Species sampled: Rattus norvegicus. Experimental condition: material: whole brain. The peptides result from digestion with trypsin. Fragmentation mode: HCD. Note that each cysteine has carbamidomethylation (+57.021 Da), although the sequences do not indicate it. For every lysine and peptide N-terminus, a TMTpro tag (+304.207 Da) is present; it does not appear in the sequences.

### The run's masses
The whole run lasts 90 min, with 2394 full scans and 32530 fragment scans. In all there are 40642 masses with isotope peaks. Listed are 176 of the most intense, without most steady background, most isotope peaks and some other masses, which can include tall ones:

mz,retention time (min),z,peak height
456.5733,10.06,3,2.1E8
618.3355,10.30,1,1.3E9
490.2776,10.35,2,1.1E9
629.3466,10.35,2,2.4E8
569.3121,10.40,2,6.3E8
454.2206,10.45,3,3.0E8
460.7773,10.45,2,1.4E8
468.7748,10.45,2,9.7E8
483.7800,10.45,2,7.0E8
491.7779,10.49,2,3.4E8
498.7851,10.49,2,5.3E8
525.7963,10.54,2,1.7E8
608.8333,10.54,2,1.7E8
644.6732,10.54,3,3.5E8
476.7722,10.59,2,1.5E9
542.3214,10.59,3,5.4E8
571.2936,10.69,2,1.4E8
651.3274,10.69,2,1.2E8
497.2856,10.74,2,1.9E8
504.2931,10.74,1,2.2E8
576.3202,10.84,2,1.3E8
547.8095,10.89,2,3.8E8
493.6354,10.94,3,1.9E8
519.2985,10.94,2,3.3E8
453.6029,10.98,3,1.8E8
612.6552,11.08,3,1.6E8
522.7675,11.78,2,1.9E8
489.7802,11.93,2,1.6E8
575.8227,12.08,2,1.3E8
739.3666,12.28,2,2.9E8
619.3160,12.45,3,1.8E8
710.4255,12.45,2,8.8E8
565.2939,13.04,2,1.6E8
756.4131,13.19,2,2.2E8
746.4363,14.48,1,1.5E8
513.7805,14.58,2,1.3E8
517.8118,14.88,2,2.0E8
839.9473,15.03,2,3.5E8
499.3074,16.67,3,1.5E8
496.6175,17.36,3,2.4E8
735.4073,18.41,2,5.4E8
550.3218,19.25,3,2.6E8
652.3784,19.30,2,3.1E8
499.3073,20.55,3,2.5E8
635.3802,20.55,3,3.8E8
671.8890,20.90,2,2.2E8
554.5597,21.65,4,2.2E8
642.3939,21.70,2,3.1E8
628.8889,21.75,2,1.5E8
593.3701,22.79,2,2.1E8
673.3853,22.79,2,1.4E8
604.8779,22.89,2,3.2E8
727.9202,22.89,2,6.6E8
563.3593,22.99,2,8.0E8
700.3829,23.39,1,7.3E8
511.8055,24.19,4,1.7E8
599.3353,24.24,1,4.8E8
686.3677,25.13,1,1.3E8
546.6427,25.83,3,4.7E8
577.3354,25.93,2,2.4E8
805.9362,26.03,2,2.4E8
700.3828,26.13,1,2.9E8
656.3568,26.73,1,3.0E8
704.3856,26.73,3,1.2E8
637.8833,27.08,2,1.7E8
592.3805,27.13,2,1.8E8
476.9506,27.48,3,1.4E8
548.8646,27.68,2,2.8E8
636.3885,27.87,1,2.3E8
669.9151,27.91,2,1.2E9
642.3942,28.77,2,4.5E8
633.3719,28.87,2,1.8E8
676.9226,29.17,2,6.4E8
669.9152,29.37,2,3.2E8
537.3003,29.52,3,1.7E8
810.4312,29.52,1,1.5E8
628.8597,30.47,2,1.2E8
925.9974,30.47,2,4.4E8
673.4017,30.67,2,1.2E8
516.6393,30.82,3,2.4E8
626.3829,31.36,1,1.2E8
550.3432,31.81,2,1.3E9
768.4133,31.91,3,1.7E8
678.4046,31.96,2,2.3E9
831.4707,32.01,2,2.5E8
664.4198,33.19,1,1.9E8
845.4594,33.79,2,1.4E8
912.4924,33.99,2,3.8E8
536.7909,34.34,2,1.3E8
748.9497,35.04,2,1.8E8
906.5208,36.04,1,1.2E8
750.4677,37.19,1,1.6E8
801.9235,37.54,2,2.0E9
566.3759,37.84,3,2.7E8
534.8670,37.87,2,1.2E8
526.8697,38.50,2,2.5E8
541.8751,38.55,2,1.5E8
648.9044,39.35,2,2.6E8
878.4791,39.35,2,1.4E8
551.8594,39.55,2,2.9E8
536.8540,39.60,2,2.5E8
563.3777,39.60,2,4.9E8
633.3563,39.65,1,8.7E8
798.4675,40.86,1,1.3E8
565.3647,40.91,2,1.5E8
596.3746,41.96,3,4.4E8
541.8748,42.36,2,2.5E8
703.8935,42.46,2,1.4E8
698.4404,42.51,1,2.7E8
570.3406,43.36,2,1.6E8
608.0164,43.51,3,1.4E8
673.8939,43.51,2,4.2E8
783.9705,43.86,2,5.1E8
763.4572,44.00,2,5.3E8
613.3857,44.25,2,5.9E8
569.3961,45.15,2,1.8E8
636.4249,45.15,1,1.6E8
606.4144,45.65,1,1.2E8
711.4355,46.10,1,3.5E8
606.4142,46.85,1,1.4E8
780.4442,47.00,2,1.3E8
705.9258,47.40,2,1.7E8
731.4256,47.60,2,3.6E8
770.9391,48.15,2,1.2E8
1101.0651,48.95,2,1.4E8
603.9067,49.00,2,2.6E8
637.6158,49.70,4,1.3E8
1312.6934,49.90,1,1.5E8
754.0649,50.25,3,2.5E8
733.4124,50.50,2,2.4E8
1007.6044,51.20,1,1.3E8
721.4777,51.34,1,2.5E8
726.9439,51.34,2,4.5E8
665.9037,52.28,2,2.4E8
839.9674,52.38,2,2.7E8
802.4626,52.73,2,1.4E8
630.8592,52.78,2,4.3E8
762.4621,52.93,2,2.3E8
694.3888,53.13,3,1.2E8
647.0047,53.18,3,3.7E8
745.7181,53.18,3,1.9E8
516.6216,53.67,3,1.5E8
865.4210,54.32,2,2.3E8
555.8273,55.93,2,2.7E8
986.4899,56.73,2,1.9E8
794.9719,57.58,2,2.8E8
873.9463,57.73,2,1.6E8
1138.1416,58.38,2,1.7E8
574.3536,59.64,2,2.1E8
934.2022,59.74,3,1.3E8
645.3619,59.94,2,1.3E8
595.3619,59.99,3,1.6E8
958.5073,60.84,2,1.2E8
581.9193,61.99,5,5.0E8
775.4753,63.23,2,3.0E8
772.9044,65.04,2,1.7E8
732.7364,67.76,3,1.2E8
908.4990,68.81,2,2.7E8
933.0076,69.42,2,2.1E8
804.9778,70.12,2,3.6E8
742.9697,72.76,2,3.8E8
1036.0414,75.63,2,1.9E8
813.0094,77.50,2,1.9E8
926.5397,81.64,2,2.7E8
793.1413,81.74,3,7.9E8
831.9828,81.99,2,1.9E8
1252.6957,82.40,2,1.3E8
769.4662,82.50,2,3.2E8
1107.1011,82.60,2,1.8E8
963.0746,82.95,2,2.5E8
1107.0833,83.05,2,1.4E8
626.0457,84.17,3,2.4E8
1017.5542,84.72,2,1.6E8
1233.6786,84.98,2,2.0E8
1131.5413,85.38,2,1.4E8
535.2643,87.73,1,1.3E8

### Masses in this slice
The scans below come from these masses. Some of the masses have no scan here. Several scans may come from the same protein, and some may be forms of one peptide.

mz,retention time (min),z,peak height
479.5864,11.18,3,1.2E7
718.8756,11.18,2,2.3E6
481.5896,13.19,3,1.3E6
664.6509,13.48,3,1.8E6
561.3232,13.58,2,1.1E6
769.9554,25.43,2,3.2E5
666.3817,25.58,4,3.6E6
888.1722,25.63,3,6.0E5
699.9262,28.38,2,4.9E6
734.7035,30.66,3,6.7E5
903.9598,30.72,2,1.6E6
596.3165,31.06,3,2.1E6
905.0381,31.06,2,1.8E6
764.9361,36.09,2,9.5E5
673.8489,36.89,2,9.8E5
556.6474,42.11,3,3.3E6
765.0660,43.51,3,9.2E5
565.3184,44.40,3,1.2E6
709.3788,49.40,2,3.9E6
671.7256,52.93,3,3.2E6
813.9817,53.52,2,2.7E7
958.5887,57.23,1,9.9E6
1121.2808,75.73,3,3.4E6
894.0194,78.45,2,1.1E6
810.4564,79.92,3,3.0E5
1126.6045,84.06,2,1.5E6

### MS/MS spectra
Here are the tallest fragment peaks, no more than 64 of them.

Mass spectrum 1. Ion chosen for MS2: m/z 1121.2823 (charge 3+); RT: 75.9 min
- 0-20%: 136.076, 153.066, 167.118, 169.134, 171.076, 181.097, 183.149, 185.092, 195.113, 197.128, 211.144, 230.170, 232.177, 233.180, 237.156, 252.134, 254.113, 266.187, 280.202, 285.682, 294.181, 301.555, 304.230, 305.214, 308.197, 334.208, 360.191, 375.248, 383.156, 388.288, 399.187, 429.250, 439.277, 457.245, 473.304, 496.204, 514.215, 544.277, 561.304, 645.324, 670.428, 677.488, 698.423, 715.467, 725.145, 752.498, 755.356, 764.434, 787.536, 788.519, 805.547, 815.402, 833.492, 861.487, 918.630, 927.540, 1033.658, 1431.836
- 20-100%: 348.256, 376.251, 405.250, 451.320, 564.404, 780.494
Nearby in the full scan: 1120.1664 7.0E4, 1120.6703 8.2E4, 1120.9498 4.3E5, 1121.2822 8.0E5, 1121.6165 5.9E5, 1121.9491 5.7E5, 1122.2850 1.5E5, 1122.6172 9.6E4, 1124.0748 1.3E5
Assignments: y_1 (451.320) | y_2 (564.404) | y_3 (677.488) | y_4 (805.547) | y_5 (918.630) | y_6 (1033.658) | y_10 (1431.836) | b_1 (376.251) | b_2 (473.304) | b_5 (780.494) | y_4-H2O (787.536) | y_4-NH3 (788.519) | a_1 (348.256) | a_5 (752.498) | internal PP-CO (167.118) | internal PV-CO (169.134) | internal PL-CO (183.149) | internal PP (195.113) | internal PV (197.128) | internal PL (211.144) | internal PPV (294.181) | internal PPL (308.197) | internal PVY (360.191) | internal PTAE (399.187) | internal PPPL (405.250) | internal PPVY (457.245) | internal PTAED (514.215) | internal PPVYS (544.277) | imm. Y (136.076) | intact tag (305.214)
Likeliest peptide: APPPLPPVYSM(ox)ETETPTAEDIQLLK
Reliability: 0.90

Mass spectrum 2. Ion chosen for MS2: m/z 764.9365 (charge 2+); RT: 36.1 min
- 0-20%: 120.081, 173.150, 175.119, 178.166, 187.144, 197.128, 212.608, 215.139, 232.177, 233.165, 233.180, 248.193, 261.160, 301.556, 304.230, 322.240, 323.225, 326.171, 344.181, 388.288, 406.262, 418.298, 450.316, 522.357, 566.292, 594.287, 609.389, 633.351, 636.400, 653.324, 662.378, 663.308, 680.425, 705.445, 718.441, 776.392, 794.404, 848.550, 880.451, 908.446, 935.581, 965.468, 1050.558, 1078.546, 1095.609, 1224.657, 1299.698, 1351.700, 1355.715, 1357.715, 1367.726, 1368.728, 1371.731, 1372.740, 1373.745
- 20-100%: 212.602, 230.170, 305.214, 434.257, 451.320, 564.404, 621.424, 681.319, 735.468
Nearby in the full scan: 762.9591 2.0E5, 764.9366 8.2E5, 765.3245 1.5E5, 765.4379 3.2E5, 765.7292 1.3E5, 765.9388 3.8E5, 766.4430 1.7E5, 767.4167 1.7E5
Assignments: y_1 (451.320) | y_2 (564.404) | y_3 (621.424) | y_4 (735.468) | y_5 (848.550) | y_6 (935.581) | y_7 (1095.609) | b_1 (434.257) | b_2 (594.287) | b_3 (681.319) | b_4 (794.404) | b_5 (908.446) | b_6 (965.468) | b_7 (1078.546) | y_4-NH3 (718.441) | b_3-H2O (663.308) | b_4-H2O (776.392) | a_1 (406.262) | a_2 (566.292) | a_3 (653.324) | a_5 (880.451) | a_7 (1050.558) | intact tag (305.214)
Likeliest peptide: ECSINGLK
Reliability: 0.99

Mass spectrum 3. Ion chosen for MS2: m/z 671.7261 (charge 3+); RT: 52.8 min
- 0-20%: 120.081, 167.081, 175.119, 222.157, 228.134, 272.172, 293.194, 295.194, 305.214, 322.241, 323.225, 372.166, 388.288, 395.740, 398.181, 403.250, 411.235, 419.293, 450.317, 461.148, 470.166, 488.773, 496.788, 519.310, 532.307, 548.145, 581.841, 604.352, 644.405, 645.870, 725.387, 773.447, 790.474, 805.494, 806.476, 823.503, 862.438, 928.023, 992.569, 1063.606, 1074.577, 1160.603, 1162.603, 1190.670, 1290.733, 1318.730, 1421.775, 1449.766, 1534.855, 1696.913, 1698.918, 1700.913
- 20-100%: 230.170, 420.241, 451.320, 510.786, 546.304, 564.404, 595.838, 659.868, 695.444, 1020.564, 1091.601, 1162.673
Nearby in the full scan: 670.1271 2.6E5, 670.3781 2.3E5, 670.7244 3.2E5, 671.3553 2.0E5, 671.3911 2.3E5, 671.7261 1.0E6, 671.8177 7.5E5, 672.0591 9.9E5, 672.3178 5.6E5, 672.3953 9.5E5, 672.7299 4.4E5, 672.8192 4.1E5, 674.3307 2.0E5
Assignments: y_1 (451.320) | y_2 (564.404) | y_3 (695.444) | y_4 (823.503) | b_4 (790.474) | b_4^2 (395.740) | b_6 (1020.564) | b_6^2 (510.786) | b_7 (1091.601) | b_7^2 (546.304) | b_8 (1190.670) | b_8^2 (595.838) | b_9 (1318.730) | b_9^2 (659.868) | b_10 (1449.766) | b_10^2 (725.387) | y_4-H2O (805.494) | y_4-NH3 (806.476) | y_11-H2O (1534.855) | b_3-NH3 (644.405) | b_4-NH3 (773.447) | b_7-NH3 (1074.577) | a_6 (992.569) | a_7 (1063.606) | a_8 (1162.673) | a_9 (1290.733) | a_10 (1421.775) | internal VQ (228.134) | intact tag (305.214)
Likeliest peptide: RTVETEAVQMLK
Reliability: 0.99

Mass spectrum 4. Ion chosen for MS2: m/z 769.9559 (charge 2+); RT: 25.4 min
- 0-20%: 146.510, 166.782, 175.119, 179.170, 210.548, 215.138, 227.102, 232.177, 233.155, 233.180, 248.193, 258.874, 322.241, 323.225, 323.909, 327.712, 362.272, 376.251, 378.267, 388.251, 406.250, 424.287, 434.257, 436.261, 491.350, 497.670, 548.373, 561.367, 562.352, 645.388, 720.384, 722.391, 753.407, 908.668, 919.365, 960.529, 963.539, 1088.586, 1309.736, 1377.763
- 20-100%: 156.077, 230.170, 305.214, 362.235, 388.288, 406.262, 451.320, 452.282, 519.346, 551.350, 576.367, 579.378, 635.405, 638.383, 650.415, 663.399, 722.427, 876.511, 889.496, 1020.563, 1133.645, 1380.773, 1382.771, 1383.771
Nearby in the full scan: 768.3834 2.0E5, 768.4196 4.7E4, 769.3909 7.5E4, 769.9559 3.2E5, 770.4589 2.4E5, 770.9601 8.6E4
Assignments: y_1 (451.320) | y_2 (579.378) | y_3 (650.415) | y_5 (876.511) | y_6 (963.539) | y_7 (1020.563) | y_8 (1133.645) | b_1 (406.262) | b_2 (519.346) | b_3 (576.367) | b_4 (663.399) | b_6 (889.496) | b_7 (960.529) | b_8 (1088.586) | y_2-H2O (561.367) | y_2-NH3 (562.352) | b_4-H2O (645.388) | a_1 (378.267) | a_2 (491.350) | a_3 (548.373) | a_4 (635.405) | internal PE (227.102) | intact tag (305.214)
Likeliest peptide: TLGSPEAQK
Reliability: 0.99

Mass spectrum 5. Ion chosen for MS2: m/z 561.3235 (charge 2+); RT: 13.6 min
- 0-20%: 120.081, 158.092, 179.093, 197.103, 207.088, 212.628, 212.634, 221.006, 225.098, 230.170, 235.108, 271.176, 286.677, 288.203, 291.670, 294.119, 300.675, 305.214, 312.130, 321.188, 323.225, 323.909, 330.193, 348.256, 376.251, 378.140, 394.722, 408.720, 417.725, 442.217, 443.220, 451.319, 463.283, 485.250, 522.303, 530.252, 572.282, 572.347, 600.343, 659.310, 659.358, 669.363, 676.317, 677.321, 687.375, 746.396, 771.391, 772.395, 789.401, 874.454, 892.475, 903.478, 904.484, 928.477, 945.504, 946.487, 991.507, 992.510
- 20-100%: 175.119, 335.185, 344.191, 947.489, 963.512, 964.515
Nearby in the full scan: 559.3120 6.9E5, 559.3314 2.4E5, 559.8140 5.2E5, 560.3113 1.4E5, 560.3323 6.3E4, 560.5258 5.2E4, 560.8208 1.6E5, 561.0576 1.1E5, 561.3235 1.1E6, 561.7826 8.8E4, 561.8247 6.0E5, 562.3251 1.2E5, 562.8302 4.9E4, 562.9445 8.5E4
Assignments: y_1 (175.119) | y_2 (288.203) | y_4 (522.303) | y_5 (659.358) | y_6 (746.396) | b_1 (376.251) | b_2 (463.283) | b_3 (600.343) | b_4 (687.375) | b_4^2 (344.191) | b_5^2 (417.725) | y_1-NH3 (158.092) | y_2-NH3 (271.176) | b_4-H2O (669.363) | b_4-H2O^2 (335.185) | b_5-H2O^2 (408.720) | a_1 (348.256) | a_3 (572.347) | internal SHS-H2O (294.119) | internal SHS (312.130) | internal HSFL (485.250) | imm. F (120.081) | intact tag (305.214)
Likeliest peptide: ASHSFLR
Reliability: 0.99

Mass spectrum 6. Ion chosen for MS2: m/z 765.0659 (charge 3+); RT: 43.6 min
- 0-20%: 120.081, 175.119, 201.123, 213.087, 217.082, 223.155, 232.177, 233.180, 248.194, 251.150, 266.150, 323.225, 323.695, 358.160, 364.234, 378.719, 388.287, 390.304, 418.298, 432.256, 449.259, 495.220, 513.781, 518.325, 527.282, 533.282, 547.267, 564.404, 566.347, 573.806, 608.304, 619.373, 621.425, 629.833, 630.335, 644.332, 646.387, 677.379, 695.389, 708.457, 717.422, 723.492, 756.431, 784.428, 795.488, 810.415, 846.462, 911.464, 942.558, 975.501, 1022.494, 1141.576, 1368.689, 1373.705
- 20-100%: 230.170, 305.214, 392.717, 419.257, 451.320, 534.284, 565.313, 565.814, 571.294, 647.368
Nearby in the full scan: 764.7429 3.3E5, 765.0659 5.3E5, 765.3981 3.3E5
Assignments: y_1 (451.320) | y_2 (566.347) | y_3 (695.389) | y_4 (810.415) | y_5 (911.464) | b_1 (419.257) | b_2 (534.284) | b_3 (647.368) | b_4 (784.428) | b_4^2 (392.717) | b_5^2 (449.259) | b_6^2 (513.781) | b_7 (1141.576) | b_7^2 (571.294) | y_3-H2O (677.379) | y_6-NH3 (1022.494) | b_3-NH3 (630.335) | a_3 (619.373) | a_4 (756.431) | internal TD (217.082) | internal LH-CO (223.155) | internal LH (251.150) | internal LED (358.160) | internal LHL (364.234) | internal HLED (495.220) | intact tag (305.214)
Likeliest peptide: NDLHLEDIQTDEDK
Reliability: 0.99

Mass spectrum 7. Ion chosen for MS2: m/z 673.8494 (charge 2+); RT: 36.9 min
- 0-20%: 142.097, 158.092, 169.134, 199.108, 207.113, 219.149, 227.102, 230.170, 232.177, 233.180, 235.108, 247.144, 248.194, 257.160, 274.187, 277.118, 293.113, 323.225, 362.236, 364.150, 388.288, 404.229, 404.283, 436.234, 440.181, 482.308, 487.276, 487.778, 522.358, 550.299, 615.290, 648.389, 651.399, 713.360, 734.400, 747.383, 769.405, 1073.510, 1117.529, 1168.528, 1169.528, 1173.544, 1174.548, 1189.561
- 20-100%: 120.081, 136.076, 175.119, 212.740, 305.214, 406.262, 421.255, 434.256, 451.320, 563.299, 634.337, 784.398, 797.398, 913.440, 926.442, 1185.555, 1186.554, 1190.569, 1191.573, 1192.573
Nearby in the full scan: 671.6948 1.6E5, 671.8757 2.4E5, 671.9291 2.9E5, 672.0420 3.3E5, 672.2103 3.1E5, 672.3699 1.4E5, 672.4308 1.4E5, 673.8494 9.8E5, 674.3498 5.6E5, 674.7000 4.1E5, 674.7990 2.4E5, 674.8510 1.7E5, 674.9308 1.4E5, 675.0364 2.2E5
Assignments: y_1 (175.119) | y_2 (274.187) | y_3 (421.255) | y_4 (550.299) | y_5 (713.360) | y_6 (784.398) | y_7 (913.440) | b_1 (434.256) | b_2 (563.299) | b_3 (634.337) | b_4 (797.398) | b_5 (926.442) | b_6 (1073.510) | y_1-NH3 (158.092) | y_2-NH3 (257.160) | y_3-NH3 (404.229) | a_1 (406.262) | a_4 (769.405) | internal AY-CO (207.113) | internal FV-CO (219.149) | internal AY (235.108) | internal FV (247.144) | internal EF (277.118) | internal YE (293.113) | internal EAY (364.150) | internal YEF (440.181) | imm. F (120.081) | imm. Y (136.076) | intact tag (305.214)
Likeliest peptide: EEAYEFVR
Reliability: 0.99

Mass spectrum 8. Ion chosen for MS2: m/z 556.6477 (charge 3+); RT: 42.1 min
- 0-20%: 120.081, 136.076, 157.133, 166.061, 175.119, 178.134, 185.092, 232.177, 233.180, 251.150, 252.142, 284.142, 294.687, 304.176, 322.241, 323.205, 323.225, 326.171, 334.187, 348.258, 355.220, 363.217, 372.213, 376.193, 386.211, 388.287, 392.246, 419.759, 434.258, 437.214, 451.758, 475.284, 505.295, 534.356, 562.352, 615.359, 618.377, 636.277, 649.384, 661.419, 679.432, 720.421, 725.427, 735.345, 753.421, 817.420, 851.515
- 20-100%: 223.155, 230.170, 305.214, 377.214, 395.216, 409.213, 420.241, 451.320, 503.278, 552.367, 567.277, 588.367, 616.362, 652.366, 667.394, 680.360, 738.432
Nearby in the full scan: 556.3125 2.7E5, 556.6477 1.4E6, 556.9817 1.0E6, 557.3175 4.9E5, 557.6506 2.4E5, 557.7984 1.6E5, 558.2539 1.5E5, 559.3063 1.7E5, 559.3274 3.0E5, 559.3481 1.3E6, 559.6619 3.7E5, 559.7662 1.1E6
Assignments: y_1 (451.320) | y_2 (552.367) | y_3 (667.394) | y_4 (738.432) | y_5 (851.515) | b_1 (420.241) | b_2 (567.277) | b_3 (680.360) | b_4 (817.420) | b_4^2 (409.213) | y_2-H2O (534.356) | y_3-H2O (649.384) | y_4-H2O (720.421) | b_2-CH4SO (503.278) | b_3-CH4SO (616.362) | b_4-CH4SO (753.421) | a_1 (392.246) | a_3 (652.366) | internal IH-CO (223.155) | internal IH (251.150) | internal HIAD (437.214) | intact tag (305.214)
Likeliest peptide: DM(ox)IHIADTK
Reliability: 0.99

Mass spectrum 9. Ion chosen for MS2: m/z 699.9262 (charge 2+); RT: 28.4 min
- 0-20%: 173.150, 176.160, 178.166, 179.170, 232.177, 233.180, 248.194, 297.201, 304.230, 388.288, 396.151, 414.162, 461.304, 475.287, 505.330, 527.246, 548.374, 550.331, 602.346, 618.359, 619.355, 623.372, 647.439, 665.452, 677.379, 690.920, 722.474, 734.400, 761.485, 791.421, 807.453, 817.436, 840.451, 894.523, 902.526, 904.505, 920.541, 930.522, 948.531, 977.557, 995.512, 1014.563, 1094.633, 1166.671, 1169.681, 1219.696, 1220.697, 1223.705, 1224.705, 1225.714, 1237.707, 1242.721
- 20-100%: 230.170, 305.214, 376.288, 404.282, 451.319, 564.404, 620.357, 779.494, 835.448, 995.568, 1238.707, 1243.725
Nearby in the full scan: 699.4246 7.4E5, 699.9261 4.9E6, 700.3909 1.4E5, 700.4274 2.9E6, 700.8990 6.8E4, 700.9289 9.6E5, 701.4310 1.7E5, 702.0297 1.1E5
Assignments: y_1 (451.319) | y_2 (564.404) | y_3 (665.452) | y_4 (722.474) | y_5 (779.494) | y_6 (894.523) | y_7 (995.568) | b_1 (404.282) | b_2 (505.330) | b_3 (620.357) | b_4 (677.379) | b_5 (734.400) | b_6 (835.448) | b_7 (948.531) | y_3-H2O (647.439) | y_5-H2O (761.485) | y_7-H2O (977.557) | b_3-H2O (602.346) | b_6-H2O (817.436) | b_7-H2O (930.522) | a_1 (376.288) | a_6 (807.453) | a_7 (920.541) | parent-H2O^2 (690.920) | intact tag (305.214)
Likeliest peptide: VTDGGTIK
Reliability: 0.99

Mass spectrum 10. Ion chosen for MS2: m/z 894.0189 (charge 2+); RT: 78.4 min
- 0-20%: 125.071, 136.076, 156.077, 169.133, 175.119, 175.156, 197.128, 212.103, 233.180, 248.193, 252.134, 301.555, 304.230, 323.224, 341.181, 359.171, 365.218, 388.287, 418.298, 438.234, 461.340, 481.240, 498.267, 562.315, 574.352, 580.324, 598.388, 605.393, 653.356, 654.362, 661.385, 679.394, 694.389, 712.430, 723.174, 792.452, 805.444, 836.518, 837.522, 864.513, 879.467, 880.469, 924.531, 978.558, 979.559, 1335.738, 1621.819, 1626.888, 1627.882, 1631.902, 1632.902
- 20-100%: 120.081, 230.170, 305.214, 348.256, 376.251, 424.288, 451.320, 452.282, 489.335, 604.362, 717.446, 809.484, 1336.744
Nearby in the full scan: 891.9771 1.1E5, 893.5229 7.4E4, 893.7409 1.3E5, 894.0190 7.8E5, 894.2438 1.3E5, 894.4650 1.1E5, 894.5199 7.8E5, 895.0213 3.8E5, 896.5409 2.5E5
Assignments: y_1 (451.320) | y_2 (598.388) | y_3 (712.430) | y_4 (809.484) | b_1 (376.251) | b_2 (489.335) | b_3 (604.362) | b_4 (717.446) | b_5 (864.513) | b_6 (978.558) | y_4-NH3 (792.452) | a_1 (348.256) | a_2 (461.340) | a_5 (836.518) | internal NP (212.103) | internal FNP (359.171) | imm. F (120.081) | intact tag (305.214) | b_6+i (979.559)
Likeliest peptide: AIDLFNPNFK
Reliability: 0.99

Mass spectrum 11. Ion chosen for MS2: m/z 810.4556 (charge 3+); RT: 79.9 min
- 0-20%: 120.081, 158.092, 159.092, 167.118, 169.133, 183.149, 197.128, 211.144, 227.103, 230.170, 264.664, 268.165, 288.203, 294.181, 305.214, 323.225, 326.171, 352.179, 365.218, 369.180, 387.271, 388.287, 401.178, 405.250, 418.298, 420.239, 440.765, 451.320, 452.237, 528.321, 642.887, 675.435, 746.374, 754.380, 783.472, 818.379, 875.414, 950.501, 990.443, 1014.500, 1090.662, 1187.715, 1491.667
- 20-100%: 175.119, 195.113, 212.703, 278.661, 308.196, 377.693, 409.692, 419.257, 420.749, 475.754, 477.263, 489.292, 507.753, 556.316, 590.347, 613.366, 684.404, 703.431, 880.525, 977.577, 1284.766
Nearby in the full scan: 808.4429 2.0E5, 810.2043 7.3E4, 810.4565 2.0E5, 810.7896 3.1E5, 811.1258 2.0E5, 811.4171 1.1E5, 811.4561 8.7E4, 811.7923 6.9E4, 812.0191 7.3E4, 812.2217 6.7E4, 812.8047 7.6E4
Assignments: y_1 (175.119) | y_2 (288.203) | y_3 (387.271) | y_5 (613.366) | y_6 (684.404) | y_7 (783.472) | y_8 (880.525) | y_8^2 (440.765) | y_9 (977.577) | y_9^2 (489.292) | y_10 (1090.662) | y_11 (1187.715) | y_12 (1284.766) | y_12^2 (642.887) | b_1 (419.257) | b_2 (556.316) | b_2^2 (278.661) | b_3^2 (352.179) | b_4 (818.379) | b_4^2 (409.692) | y_1-NH3 (158.092) | b_4-CH4SO (754.380) | b_4-NH3^2 (401.178) | b_6-H2O (1014.500) | b_6-H2O^2 (507.753) | a_2 (528.321) | internal PP-CO (167.118) | internal PV-CO (169.133) | internal IP-CO (183.149) | internal PP (195.113) | internal PV (197.128) | internal IP (211.144) | internal PE (227.103) | internal PVA (268.165) | internal PPV (294.181) | internal IPP (308.196) | internal PEV (326.171) | internal PPVA (365.218) | internal PPLP (405.250) | intact tag (305.214)
Likeliest peptide: NHM(ox)DITIPPLPPVAPEVLR
Reliability: 0.99

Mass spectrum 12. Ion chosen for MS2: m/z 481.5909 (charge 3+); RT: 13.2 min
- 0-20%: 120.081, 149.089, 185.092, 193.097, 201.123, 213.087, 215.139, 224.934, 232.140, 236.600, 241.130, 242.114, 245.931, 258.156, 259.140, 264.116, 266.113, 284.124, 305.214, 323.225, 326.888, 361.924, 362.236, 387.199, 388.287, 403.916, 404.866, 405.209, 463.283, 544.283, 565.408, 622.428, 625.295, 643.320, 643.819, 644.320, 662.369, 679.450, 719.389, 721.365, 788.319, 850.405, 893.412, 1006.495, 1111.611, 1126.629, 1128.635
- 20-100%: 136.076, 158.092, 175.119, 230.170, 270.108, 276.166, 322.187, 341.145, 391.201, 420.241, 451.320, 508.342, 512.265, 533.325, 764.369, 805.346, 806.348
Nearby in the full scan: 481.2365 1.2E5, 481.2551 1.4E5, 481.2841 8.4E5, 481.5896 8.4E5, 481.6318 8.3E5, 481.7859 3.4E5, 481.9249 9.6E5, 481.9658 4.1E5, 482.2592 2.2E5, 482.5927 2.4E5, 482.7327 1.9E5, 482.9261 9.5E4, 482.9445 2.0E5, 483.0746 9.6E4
Assignments: y_1 (175.119) | y_2 (276.166) | y_3 (405.209) | y_6^2 (391.201) | y_8^2 (512.265) | b_1 (420.241) | b_2 (533.325) | b_3 (662.369) | b_4 (719.389) | y_1-NH3 (158.092) | y_2-H2O (258.156) | y_2-NH3 (259.140) | y_3-H2O (387.199) | y_4-NH3 (544.283) | y_6-NH3 (764.369) | y_7-NH3 (893.412) | y_8-NH3 (1006.495) | imm. Y (136.076) | intact tag (305.214)
Likeliest peptide: DLEGYRETR
Reliability: 0.95

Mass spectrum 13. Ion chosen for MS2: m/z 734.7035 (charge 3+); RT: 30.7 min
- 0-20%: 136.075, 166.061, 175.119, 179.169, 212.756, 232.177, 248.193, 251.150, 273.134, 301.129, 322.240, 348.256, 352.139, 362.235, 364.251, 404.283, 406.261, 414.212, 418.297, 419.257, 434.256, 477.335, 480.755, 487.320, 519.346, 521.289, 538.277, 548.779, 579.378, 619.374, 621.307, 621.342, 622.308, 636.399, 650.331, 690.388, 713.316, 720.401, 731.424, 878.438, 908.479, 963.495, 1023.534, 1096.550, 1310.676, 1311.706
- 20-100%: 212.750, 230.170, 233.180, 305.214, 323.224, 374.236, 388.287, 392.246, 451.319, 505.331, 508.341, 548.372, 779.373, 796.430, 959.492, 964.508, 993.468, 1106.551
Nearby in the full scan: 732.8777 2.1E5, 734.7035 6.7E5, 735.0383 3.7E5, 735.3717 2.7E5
Assignments: y_1 (451.319) | y_2 (508.341) | y_3 (636.399) | y_4 (796.430) | y_5 (959.492) | y_6 (1096.550) | y_6^2 (548.779) | b_1 (392.246) | b_2 (521.289) | b_3 (650.331) | b_4 (779.373) | b_5 (878.438) | b_6 (993.468) | b_7 (1106.551) | b_8^2 (622.308) | y_3-NH3 (619.374) | a_1 (364.251) | internal IH (251.150) | internal HY-CO (273.134) | internal HY (301.129) | internal IHY (414.212) | imm. Y (136.075) | intact tag (305.214)
Likeliest peptide: SEEEVDIHYCQGK
Reliability: 0.99

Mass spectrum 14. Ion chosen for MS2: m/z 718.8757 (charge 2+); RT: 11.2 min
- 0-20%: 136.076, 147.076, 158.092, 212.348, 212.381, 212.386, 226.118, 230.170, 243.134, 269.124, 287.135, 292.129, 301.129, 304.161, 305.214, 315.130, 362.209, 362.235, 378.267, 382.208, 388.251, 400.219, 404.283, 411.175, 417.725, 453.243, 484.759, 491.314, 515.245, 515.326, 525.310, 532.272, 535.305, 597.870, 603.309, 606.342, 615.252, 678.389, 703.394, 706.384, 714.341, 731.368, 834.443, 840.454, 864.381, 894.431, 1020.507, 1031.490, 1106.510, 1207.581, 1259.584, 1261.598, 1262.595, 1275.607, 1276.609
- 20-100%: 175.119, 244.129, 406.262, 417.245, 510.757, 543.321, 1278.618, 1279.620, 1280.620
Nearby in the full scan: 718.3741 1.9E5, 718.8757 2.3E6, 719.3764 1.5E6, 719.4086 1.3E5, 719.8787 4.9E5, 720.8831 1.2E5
Assignments: y_1 (175.119) | y_2 (304.161) | y_3 (417.245) | y_4 (532.272) | y_5 (603.309) | y_6 (731.368) | y_7 (894.431) | y_8 (1031.490) | b_1 (406.262) | b_2 (543.321) | b_3 (706.384) | b_4 (834.443) | b_4^2 (417.725) | b_5^2 (453.243) | b_6 (1020.507) | b_6^2 (510.757) | y_1-NH3 (158.092) | y_2-NH3 (287.135) | y_3-NH3 (400.219) | y_4-NH3 (515.245) | y_6-NH3 (714.341) | b_2-H2O (525.310) | a_1 (378.267) | a_2 (515.326) | a_3 (678.389) | internal IE (243.134) | internal YQ (292.129) | internal HY (301.129) | internal QAD (315.130) | imm. Y (136.076) | intact tag (305.214)
Likeliest peptide: THYQADIER
Reliability: 0.99

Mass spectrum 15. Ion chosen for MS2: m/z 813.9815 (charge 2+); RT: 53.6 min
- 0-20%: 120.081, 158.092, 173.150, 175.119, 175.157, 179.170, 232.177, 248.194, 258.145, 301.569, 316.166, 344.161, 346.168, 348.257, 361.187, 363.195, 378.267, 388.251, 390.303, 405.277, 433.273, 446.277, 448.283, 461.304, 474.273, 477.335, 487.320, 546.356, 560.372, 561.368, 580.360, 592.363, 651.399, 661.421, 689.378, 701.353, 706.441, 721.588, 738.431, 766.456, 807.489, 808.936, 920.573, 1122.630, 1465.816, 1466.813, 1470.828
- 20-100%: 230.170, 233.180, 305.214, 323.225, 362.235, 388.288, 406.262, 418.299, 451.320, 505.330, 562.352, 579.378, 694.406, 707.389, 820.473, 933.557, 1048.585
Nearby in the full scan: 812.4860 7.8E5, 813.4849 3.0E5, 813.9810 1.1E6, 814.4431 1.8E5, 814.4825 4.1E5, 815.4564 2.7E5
Assignments: y_1 (451.320) | y_2 (579.378) | y_3 (694.406) | y_4 (807.489) | y_5 (920.573) | y_7 (1122.630) | b_1 (406.262) | b_2 (505.330) | b_3 (592.363) | b_4 (707.389) | b_5 (820.473) | b_6 (933.557) | b_7 (1048.585) | y_2-H2O (561.368) | y_2-NH3 (562.352) | b_2-H2O (487.320) | b_4-H2O (689.378) | a_1 (378.267) | a_2 (477.335) | intact tag (305.214)
Likeliest peptide: TVSDLIDQK
Reliability: 0.99

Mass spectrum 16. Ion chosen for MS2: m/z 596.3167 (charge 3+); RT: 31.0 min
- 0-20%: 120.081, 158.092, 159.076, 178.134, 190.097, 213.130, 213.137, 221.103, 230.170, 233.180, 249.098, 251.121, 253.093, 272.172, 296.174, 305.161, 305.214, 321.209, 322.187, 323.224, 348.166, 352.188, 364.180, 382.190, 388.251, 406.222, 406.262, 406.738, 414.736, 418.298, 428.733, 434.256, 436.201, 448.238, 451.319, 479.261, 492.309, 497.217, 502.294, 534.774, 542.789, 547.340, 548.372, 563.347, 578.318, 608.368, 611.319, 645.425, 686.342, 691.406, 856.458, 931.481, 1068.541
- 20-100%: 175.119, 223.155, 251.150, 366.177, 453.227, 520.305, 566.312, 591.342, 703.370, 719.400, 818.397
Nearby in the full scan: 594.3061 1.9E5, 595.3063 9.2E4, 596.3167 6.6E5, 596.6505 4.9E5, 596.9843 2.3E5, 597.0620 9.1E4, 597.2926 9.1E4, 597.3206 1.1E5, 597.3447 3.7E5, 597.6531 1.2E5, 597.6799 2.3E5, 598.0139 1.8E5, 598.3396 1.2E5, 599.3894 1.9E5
Assignments: y_1 (175.119) | y_2 (322.187) | y_3 (453.227) | y_4 (566.312) | y_5 (703.370) | y_5^2 (352.188) | y_6 (818.397) | y_7 (931.481) | y_8 (1068.541) | y_8^2 (534.774) | b_1 (406.262) | b_2 (520.305) | b_3 (591.342) | b_4 (719.400) | b_5 (856.458) | b_5^2 (428.733) | b_7^2 (542.789) | b_8^2 (611.319) | y_1-NH3 (158.092) | y_2-NH3 (305.161) | y_3-NH3 (436.201) | y_5-NH3 (686.342) | b_2-H2O (502.294) | a_2 (492.309) | a_3 (563.347) | a_4 (691.406) | internal HL-CO (223.155) | internal HL (251.150) | internal DH (253.093) | internal HLD (366.177) | internal HIM (382.190) | internal LDHI (479.261) | internal DHIM (497.217) | imm. F (120.081) | intact tag (305.214)
Likeliest peptide: TNAQHLDHIMFR
Reliability: 0.99

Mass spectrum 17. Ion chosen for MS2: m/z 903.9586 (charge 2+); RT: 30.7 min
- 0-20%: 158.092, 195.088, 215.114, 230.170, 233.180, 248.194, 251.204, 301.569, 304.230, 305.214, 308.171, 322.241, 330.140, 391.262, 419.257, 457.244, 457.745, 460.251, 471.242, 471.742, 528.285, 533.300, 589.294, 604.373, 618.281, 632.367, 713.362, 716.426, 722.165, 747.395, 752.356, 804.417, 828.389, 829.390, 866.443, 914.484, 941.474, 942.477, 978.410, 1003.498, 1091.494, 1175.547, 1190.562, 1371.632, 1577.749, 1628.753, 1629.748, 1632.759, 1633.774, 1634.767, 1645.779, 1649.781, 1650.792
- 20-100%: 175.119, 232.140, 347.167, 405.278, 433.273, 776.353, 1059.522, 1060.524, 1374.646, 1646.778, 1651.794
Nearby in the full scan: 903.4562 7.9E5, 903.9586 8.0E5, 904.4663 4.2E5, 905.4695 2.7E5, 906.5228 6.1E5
Assignments: y_1 (175.119) | y_3 (347.167) | y_6 (618.281) | y_8 (776.353) | y_10 (978.410) | y_11 (1091.494) | y_12 (1190.562) | y_14 (1374.646) | b_1 (433.273) | b_4 (716.426) | y_1-NH3 (158.092) | y_3-NH3 (330.140) | a_1 (405.278) | intact tag (305.214)
Likeliest peptide: QPSVISDASAAEGDR
Reliability: 0.90
Other possibilities: QPSVISDASAAEDGR 0.10
Two adjacent residues could be the other way round.

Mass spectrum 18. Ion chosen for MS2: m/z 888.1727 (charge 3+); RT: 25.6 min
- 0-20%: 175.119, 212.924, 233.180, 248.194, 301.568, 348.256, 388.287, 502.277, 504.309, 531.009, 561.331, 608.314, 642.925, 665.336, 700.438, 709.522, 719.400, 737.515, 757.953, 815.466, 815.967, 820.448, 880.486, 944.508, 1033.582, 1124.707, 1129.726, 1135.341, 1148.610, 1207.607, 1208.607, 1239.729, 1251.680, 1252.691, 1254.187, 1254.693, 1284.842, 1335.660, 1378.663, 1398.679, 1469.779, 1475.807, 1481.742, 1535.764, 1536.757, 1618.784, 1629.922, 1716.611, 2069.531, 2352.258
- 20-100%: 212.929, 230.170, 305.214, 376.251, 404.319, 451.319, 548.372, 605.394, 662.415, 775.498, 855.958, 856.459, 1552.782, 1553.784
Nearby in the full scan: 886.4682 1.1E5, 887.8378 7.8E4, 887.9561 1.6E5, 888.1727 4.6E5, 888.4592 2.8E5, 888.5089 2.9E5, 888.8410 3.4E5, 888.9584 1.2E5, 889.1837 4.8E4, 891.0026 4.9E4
Assignments: y_1 (451.319) | y_2 (548.372) | y_3 (605.394) | y_4 (662.415) | y_5 (775.498) | y_7 (1033.582) | y_8 (1148.610) | y_10 (1378.663) | b_1 (737.515) | b_3 (1284.842) | b_3^2 (642.925) | b_4^2 (700.438) | b_5^2 (757.953) | b_6 (1629.922) | b_6^2 (815.466) | b_8^2 (944.508) | a_1 (709.522) | intact tag (305.214) | b_6^2+i (815.967)
Likeliest peptide: KKDDDDEEIGGPK
Reliability: 0.99

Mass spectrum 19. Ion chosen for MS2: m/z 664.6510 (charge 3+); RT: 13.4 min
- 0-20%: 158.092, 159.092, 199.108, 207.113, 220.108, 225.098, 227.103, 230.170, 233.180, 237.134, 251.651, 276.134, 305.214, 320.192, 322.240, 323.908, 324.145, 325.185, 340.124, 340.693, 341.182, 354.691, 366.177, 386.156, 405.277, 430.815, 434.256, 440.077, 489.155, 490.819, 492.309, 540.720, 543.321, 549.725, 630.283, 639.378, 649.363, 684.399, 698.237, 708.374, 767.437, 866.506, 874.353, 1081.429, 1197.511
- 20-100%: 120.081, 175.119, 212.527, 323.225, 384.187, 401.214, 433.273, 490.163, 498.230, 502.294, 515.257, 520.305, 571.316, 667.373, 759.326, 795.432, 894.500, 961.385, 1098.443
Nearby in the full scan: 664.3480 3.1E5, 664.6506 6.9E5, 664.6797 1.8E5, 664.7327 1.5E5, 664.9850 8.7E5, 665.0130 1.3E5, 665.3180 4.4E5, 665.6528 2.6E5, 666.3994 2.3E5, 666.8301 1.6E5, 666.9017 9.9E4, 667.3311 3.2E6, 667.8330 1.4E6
Assignments: y_1 (175.119) | y_3 (401.214) | y_4 (515.257) | y_5 (630.283) | y_6 (759.326) | y_7 (874.353) | y_8 (961.385) | y_9 (1098.443) | y_9^2 (549.725) | y_10 (1197.511) | b_1 (433.273) | b_2 (520.305) | b_3 (667.373) | b_4 (795.432) | b_5 (894.500) | y_1-NH3 (158.092) | y_3-NH3 (384.187) | y_4-NH3 (498.230) | y_9-H2O^2 (540.720) | b_2-H2O (502.294) | b_3-H2O (649.363) | a_1 (405.277) | a_2 (492.309) | a_3 (639.378) | a_4 (767.437) | a_5 (866.506) | internal PE-CO (199.108) | internal HS (225.098) | internal PE (227.103) | internal VH (237.134) | internal FQ (276.134) | internal HSD (340.124) | imm. F (120.081) | intact tag (305.214)
Likeliest peptide: QSFQVHSDEDNPER
Reliability: 0.99

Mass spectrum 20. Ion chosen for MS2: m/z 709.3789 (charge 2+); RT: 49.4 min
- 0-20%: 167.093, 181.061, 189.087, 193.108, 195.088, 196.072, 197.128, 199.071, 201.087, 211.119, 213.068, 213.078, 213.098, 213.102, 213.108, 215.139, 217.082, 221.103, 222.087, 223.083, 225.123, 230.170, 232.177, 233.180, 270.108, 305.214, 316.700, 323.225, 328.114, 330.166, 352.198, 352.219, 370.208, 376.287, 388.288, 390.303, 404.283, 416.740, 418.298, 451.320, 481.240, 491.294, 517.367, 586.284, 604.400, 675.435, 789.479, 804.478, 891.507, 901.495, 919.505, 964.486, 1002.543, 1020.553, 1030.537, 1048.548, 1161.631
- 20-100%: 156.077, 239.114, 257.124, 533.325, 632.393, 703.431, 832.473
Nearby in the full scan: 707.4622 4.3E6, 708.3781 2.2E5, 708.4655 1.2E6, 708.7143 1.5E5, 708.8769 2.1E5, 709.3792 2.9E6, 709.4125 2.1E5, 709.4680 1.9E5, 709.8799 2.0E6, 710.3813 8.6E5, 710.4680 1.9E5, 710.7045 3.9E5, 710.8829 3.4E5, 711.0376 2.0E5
Assignments: y_1 (156.077) | y_2 (257.124) | y_3 (370.208) | y_5 (586.284) | b_1 (418.298) | b_2 (533.325) | b_3 (632.393) | b_4 (703.431) | b_5 (832.473) | b_6 (919.505) | b_7 (1048.548) | b_8 (1161.631) | y_2-H2O (239.114) | y_3-H2O (352.198) | y_4-H2O (481.240) | b_6-H2O (901.495) | b_7-H2O (1030.537) | a_1 (390.303) | a_3 (604.400) | a_4 (675.435) | a_5 (804.478) | a_6 (891.507) | a_7 (1020.553) | internal ES-CO (189.087) | internal LT-H2O (197.128) | internal ES-H2O (199.071) | internal AE (201.087) | internal LT (215.139) | internal ES (217.082) | internal SEL (330.166) | intact tag (305.214)
Likeliest peptide: LDVAESELTH
Reliability: 0.99

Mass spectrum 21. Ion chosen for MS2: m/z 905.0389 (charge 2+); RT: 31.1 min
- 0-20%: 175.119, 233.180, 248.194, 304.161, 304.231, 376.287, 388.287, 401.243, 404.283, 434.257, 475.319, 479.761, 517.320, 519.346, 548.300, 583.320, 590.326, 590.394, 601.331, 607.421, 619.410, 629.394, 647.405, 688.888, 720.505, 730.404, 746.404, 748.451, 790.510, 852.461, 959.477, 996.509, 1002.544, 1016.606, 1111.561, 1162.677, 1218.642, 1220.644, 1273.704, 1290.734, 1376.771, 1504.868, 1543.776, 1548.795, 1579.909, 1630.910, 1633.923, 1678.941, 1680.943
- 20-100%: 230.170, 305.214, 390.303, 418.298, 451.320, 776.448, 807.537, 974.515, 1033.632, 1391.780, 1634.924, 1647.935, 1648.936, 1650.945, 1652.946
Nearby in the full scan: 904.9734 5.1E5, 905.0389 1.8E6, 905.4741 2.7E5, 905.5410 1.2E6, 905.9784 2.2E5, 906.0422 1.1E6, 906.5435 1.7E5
Assignments: y_1 (451.320) | y_2 (607.421) | y_3 (720.505) | y_4 (807.537) | y_6 (1033.632) | y_6^2 (517.320) | y_7 (1162.677) | y_8 (1290.734) | y_9 (1391.780) | b_1 (418.298) | b_2 (519.346) | b_3 (647.405) | b_4 (776.448) | b_6 (1002.544) | y_2-NH3 (590.394) | y_4-NH3 (790.510) | y_6-NH3 (1016.606) | y_8-NH3 (1273.704) | b_3-H2O (629.394) | a_1 (390.303) | a_3 (619.410) | a_4 (748.451) | internal PESIR (583.320) | intact tag (305.214)
Likeliest peptide: LTQEPESIRK
Reliability: 0.99

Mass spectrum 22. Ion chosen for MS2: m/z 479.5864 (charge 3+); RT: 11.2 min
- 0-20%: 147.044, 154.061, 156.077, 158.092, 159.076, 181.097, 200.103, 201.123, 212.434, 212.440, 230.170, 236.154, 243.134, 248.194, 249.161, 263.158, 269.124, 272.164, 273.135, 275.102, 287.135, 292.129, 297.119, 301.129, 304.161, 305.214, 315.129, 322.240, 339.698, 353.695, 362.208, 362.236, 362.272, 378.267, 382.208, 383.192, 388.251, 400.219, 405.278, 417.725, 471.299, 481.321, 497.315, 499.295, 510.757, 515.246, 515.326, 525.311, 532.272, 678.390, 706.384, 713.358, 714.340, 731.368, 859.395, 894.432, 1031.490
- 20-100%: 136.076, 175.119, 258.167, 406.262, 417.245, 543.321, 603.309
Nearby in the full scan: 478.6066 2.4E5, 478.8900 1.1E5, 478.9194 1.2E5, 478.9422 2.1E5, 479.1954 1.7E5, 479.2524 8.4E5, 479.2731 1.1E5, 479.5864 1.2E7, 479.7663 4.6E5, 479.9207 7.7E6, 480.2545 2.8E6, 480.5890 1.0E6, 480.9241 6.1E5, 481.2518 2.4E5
Same neutral mass as scan 14, in a different charge state and at about the same time. Recurring here: that scan's y_1, y_2, y_3, y_4, y_5, y_6, y_7 and y_8.
Assignments: y_1 (175.119) | y_2 (304.161) | y_3 (417.245) | y_4 (532.272) | y_5 (603.309) | y_6 (731.368) | y_7 (894.432) | y_8 (1031.490) | b_1 (406.262) | b_2 (543.321) | b_2^2 (272.164) | b_3 (706.384) | b_3^2 (353.695) | b_4^2 (417.725) | b_6^2 (510.757) | y_1-NH3 (158.092) | y_2-NH3 (287.135) | y_3-NH3 (400.219) | y_4-NH3 (515.246) | y_6-H2O (713.358) | y_6-NH3 (714.340) | b_2-H2O (525.311) | b_2-H2O^2 (263.158) | a_1 (378.267) | a_2 (515.326) | a_3 (678.390) | internal QA (200.103) | internal IE (243.134) | internal HY-CO (273.135) | internal YQ (292.129) | internal HY (301.129) | internal QAD (315.129) | imm. Y (136.076) | intact tag (305.214)
Likeliest peptide: THYQADIER
Reliability: 0.99

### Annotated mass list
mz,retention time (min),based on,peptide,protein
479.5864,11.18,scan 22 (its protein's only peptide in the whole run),THYQADIER,Acsl3 (rests on one peptide)
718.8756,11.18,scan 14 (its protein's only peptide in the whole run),THYQADIER,Acsl3 (rests on one peptide)
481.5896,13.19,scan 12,DLEGYRETR,Naa15
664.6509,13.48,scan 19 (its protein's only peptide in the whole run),QSFQVHSDEDNPER,Lyrm9 (rests on one peptide)
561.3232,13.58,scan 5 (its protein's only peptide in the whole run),ASHSFLR,Napb (rests on one peptide)
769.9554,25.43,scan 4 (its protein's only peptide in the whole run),TLGSPEAQK,Sergef (rests on one peptide)
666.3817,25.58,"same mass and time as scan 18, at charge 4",KKDDDDEEIGGPK,Naa15
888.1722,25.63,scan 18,KKDDDDEEIGGPK,Naa15
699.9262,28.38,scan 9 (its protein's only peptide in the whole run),VTDGGTIK,Igsf21 (rests on one peptide)
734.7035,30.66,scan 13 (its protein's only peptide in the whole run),SEEEVDIHYCQGK,Vwf (rests on one peptide)
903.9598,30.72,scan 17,QPSVISDASAAEGDR,Kazn
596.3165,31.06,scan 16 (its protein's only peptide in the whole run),TNAQHLDHIMFR,Pgm3 (rests on one peptide)
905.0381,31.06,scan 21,LTQEPESIRK,Cltb
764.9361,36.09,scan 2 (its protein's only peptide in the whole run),ECSINGLK,Atp11b (rests on one peptide)
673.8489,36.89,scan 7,EEAYEFVR,a variant or close relative of Naa15
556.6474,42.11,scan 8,DM(ox)IHIADTK,Eif3l
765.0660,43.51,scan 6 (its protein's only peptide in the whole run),NDLHLEDIQTDEDK,Cep97 (rests on one peptide)
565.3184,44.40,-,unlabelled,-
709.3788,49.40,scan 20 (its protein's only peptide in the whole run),LDVAESELTH,Pip5k1a (rests on one peptide)
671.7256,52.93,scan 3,RTVETEAVQMLK,Ppp2r5d
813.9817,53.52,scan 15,TVSDLIDQK,Eif3l
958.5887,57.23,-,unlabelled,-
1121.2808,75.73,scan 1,APPPLPPVYSM(ox)ETETPTAEDIQLLK,Ppp2r5d
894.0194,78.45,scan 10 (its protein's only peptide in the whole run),AIDLFNPNFK,Mrps23 (rests on one peptide)
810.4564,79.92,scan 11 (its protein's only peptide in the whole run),NHM(ox)DITIPPLPPVAPEVLR,Fam120c (rests on one peptide)
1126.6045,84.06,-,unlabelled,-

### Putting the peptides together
- Scans 1 and 3: 2 peptides of Serine/threonine-protein phosphatase 2A 56 kDa regulatory subunit (Ppp2r5d, A0A8I6A6K6). These scans cover residues 593-629 of its 671 residues.
- Scans 7, 12 and 18: 3 peptides of N(alpha)-acetyltransferase 15, NatA auxiliary subunit (Naa15, D3ZD89) or of its close relatives.
- Scans 8 and 15: 2 peptides of Eukaryotic translation initiation factor 3 subunit L (Eif3l, A0A8I5ZLD0). These scans cover residues 119-127 and 583-591 of its 621 residues.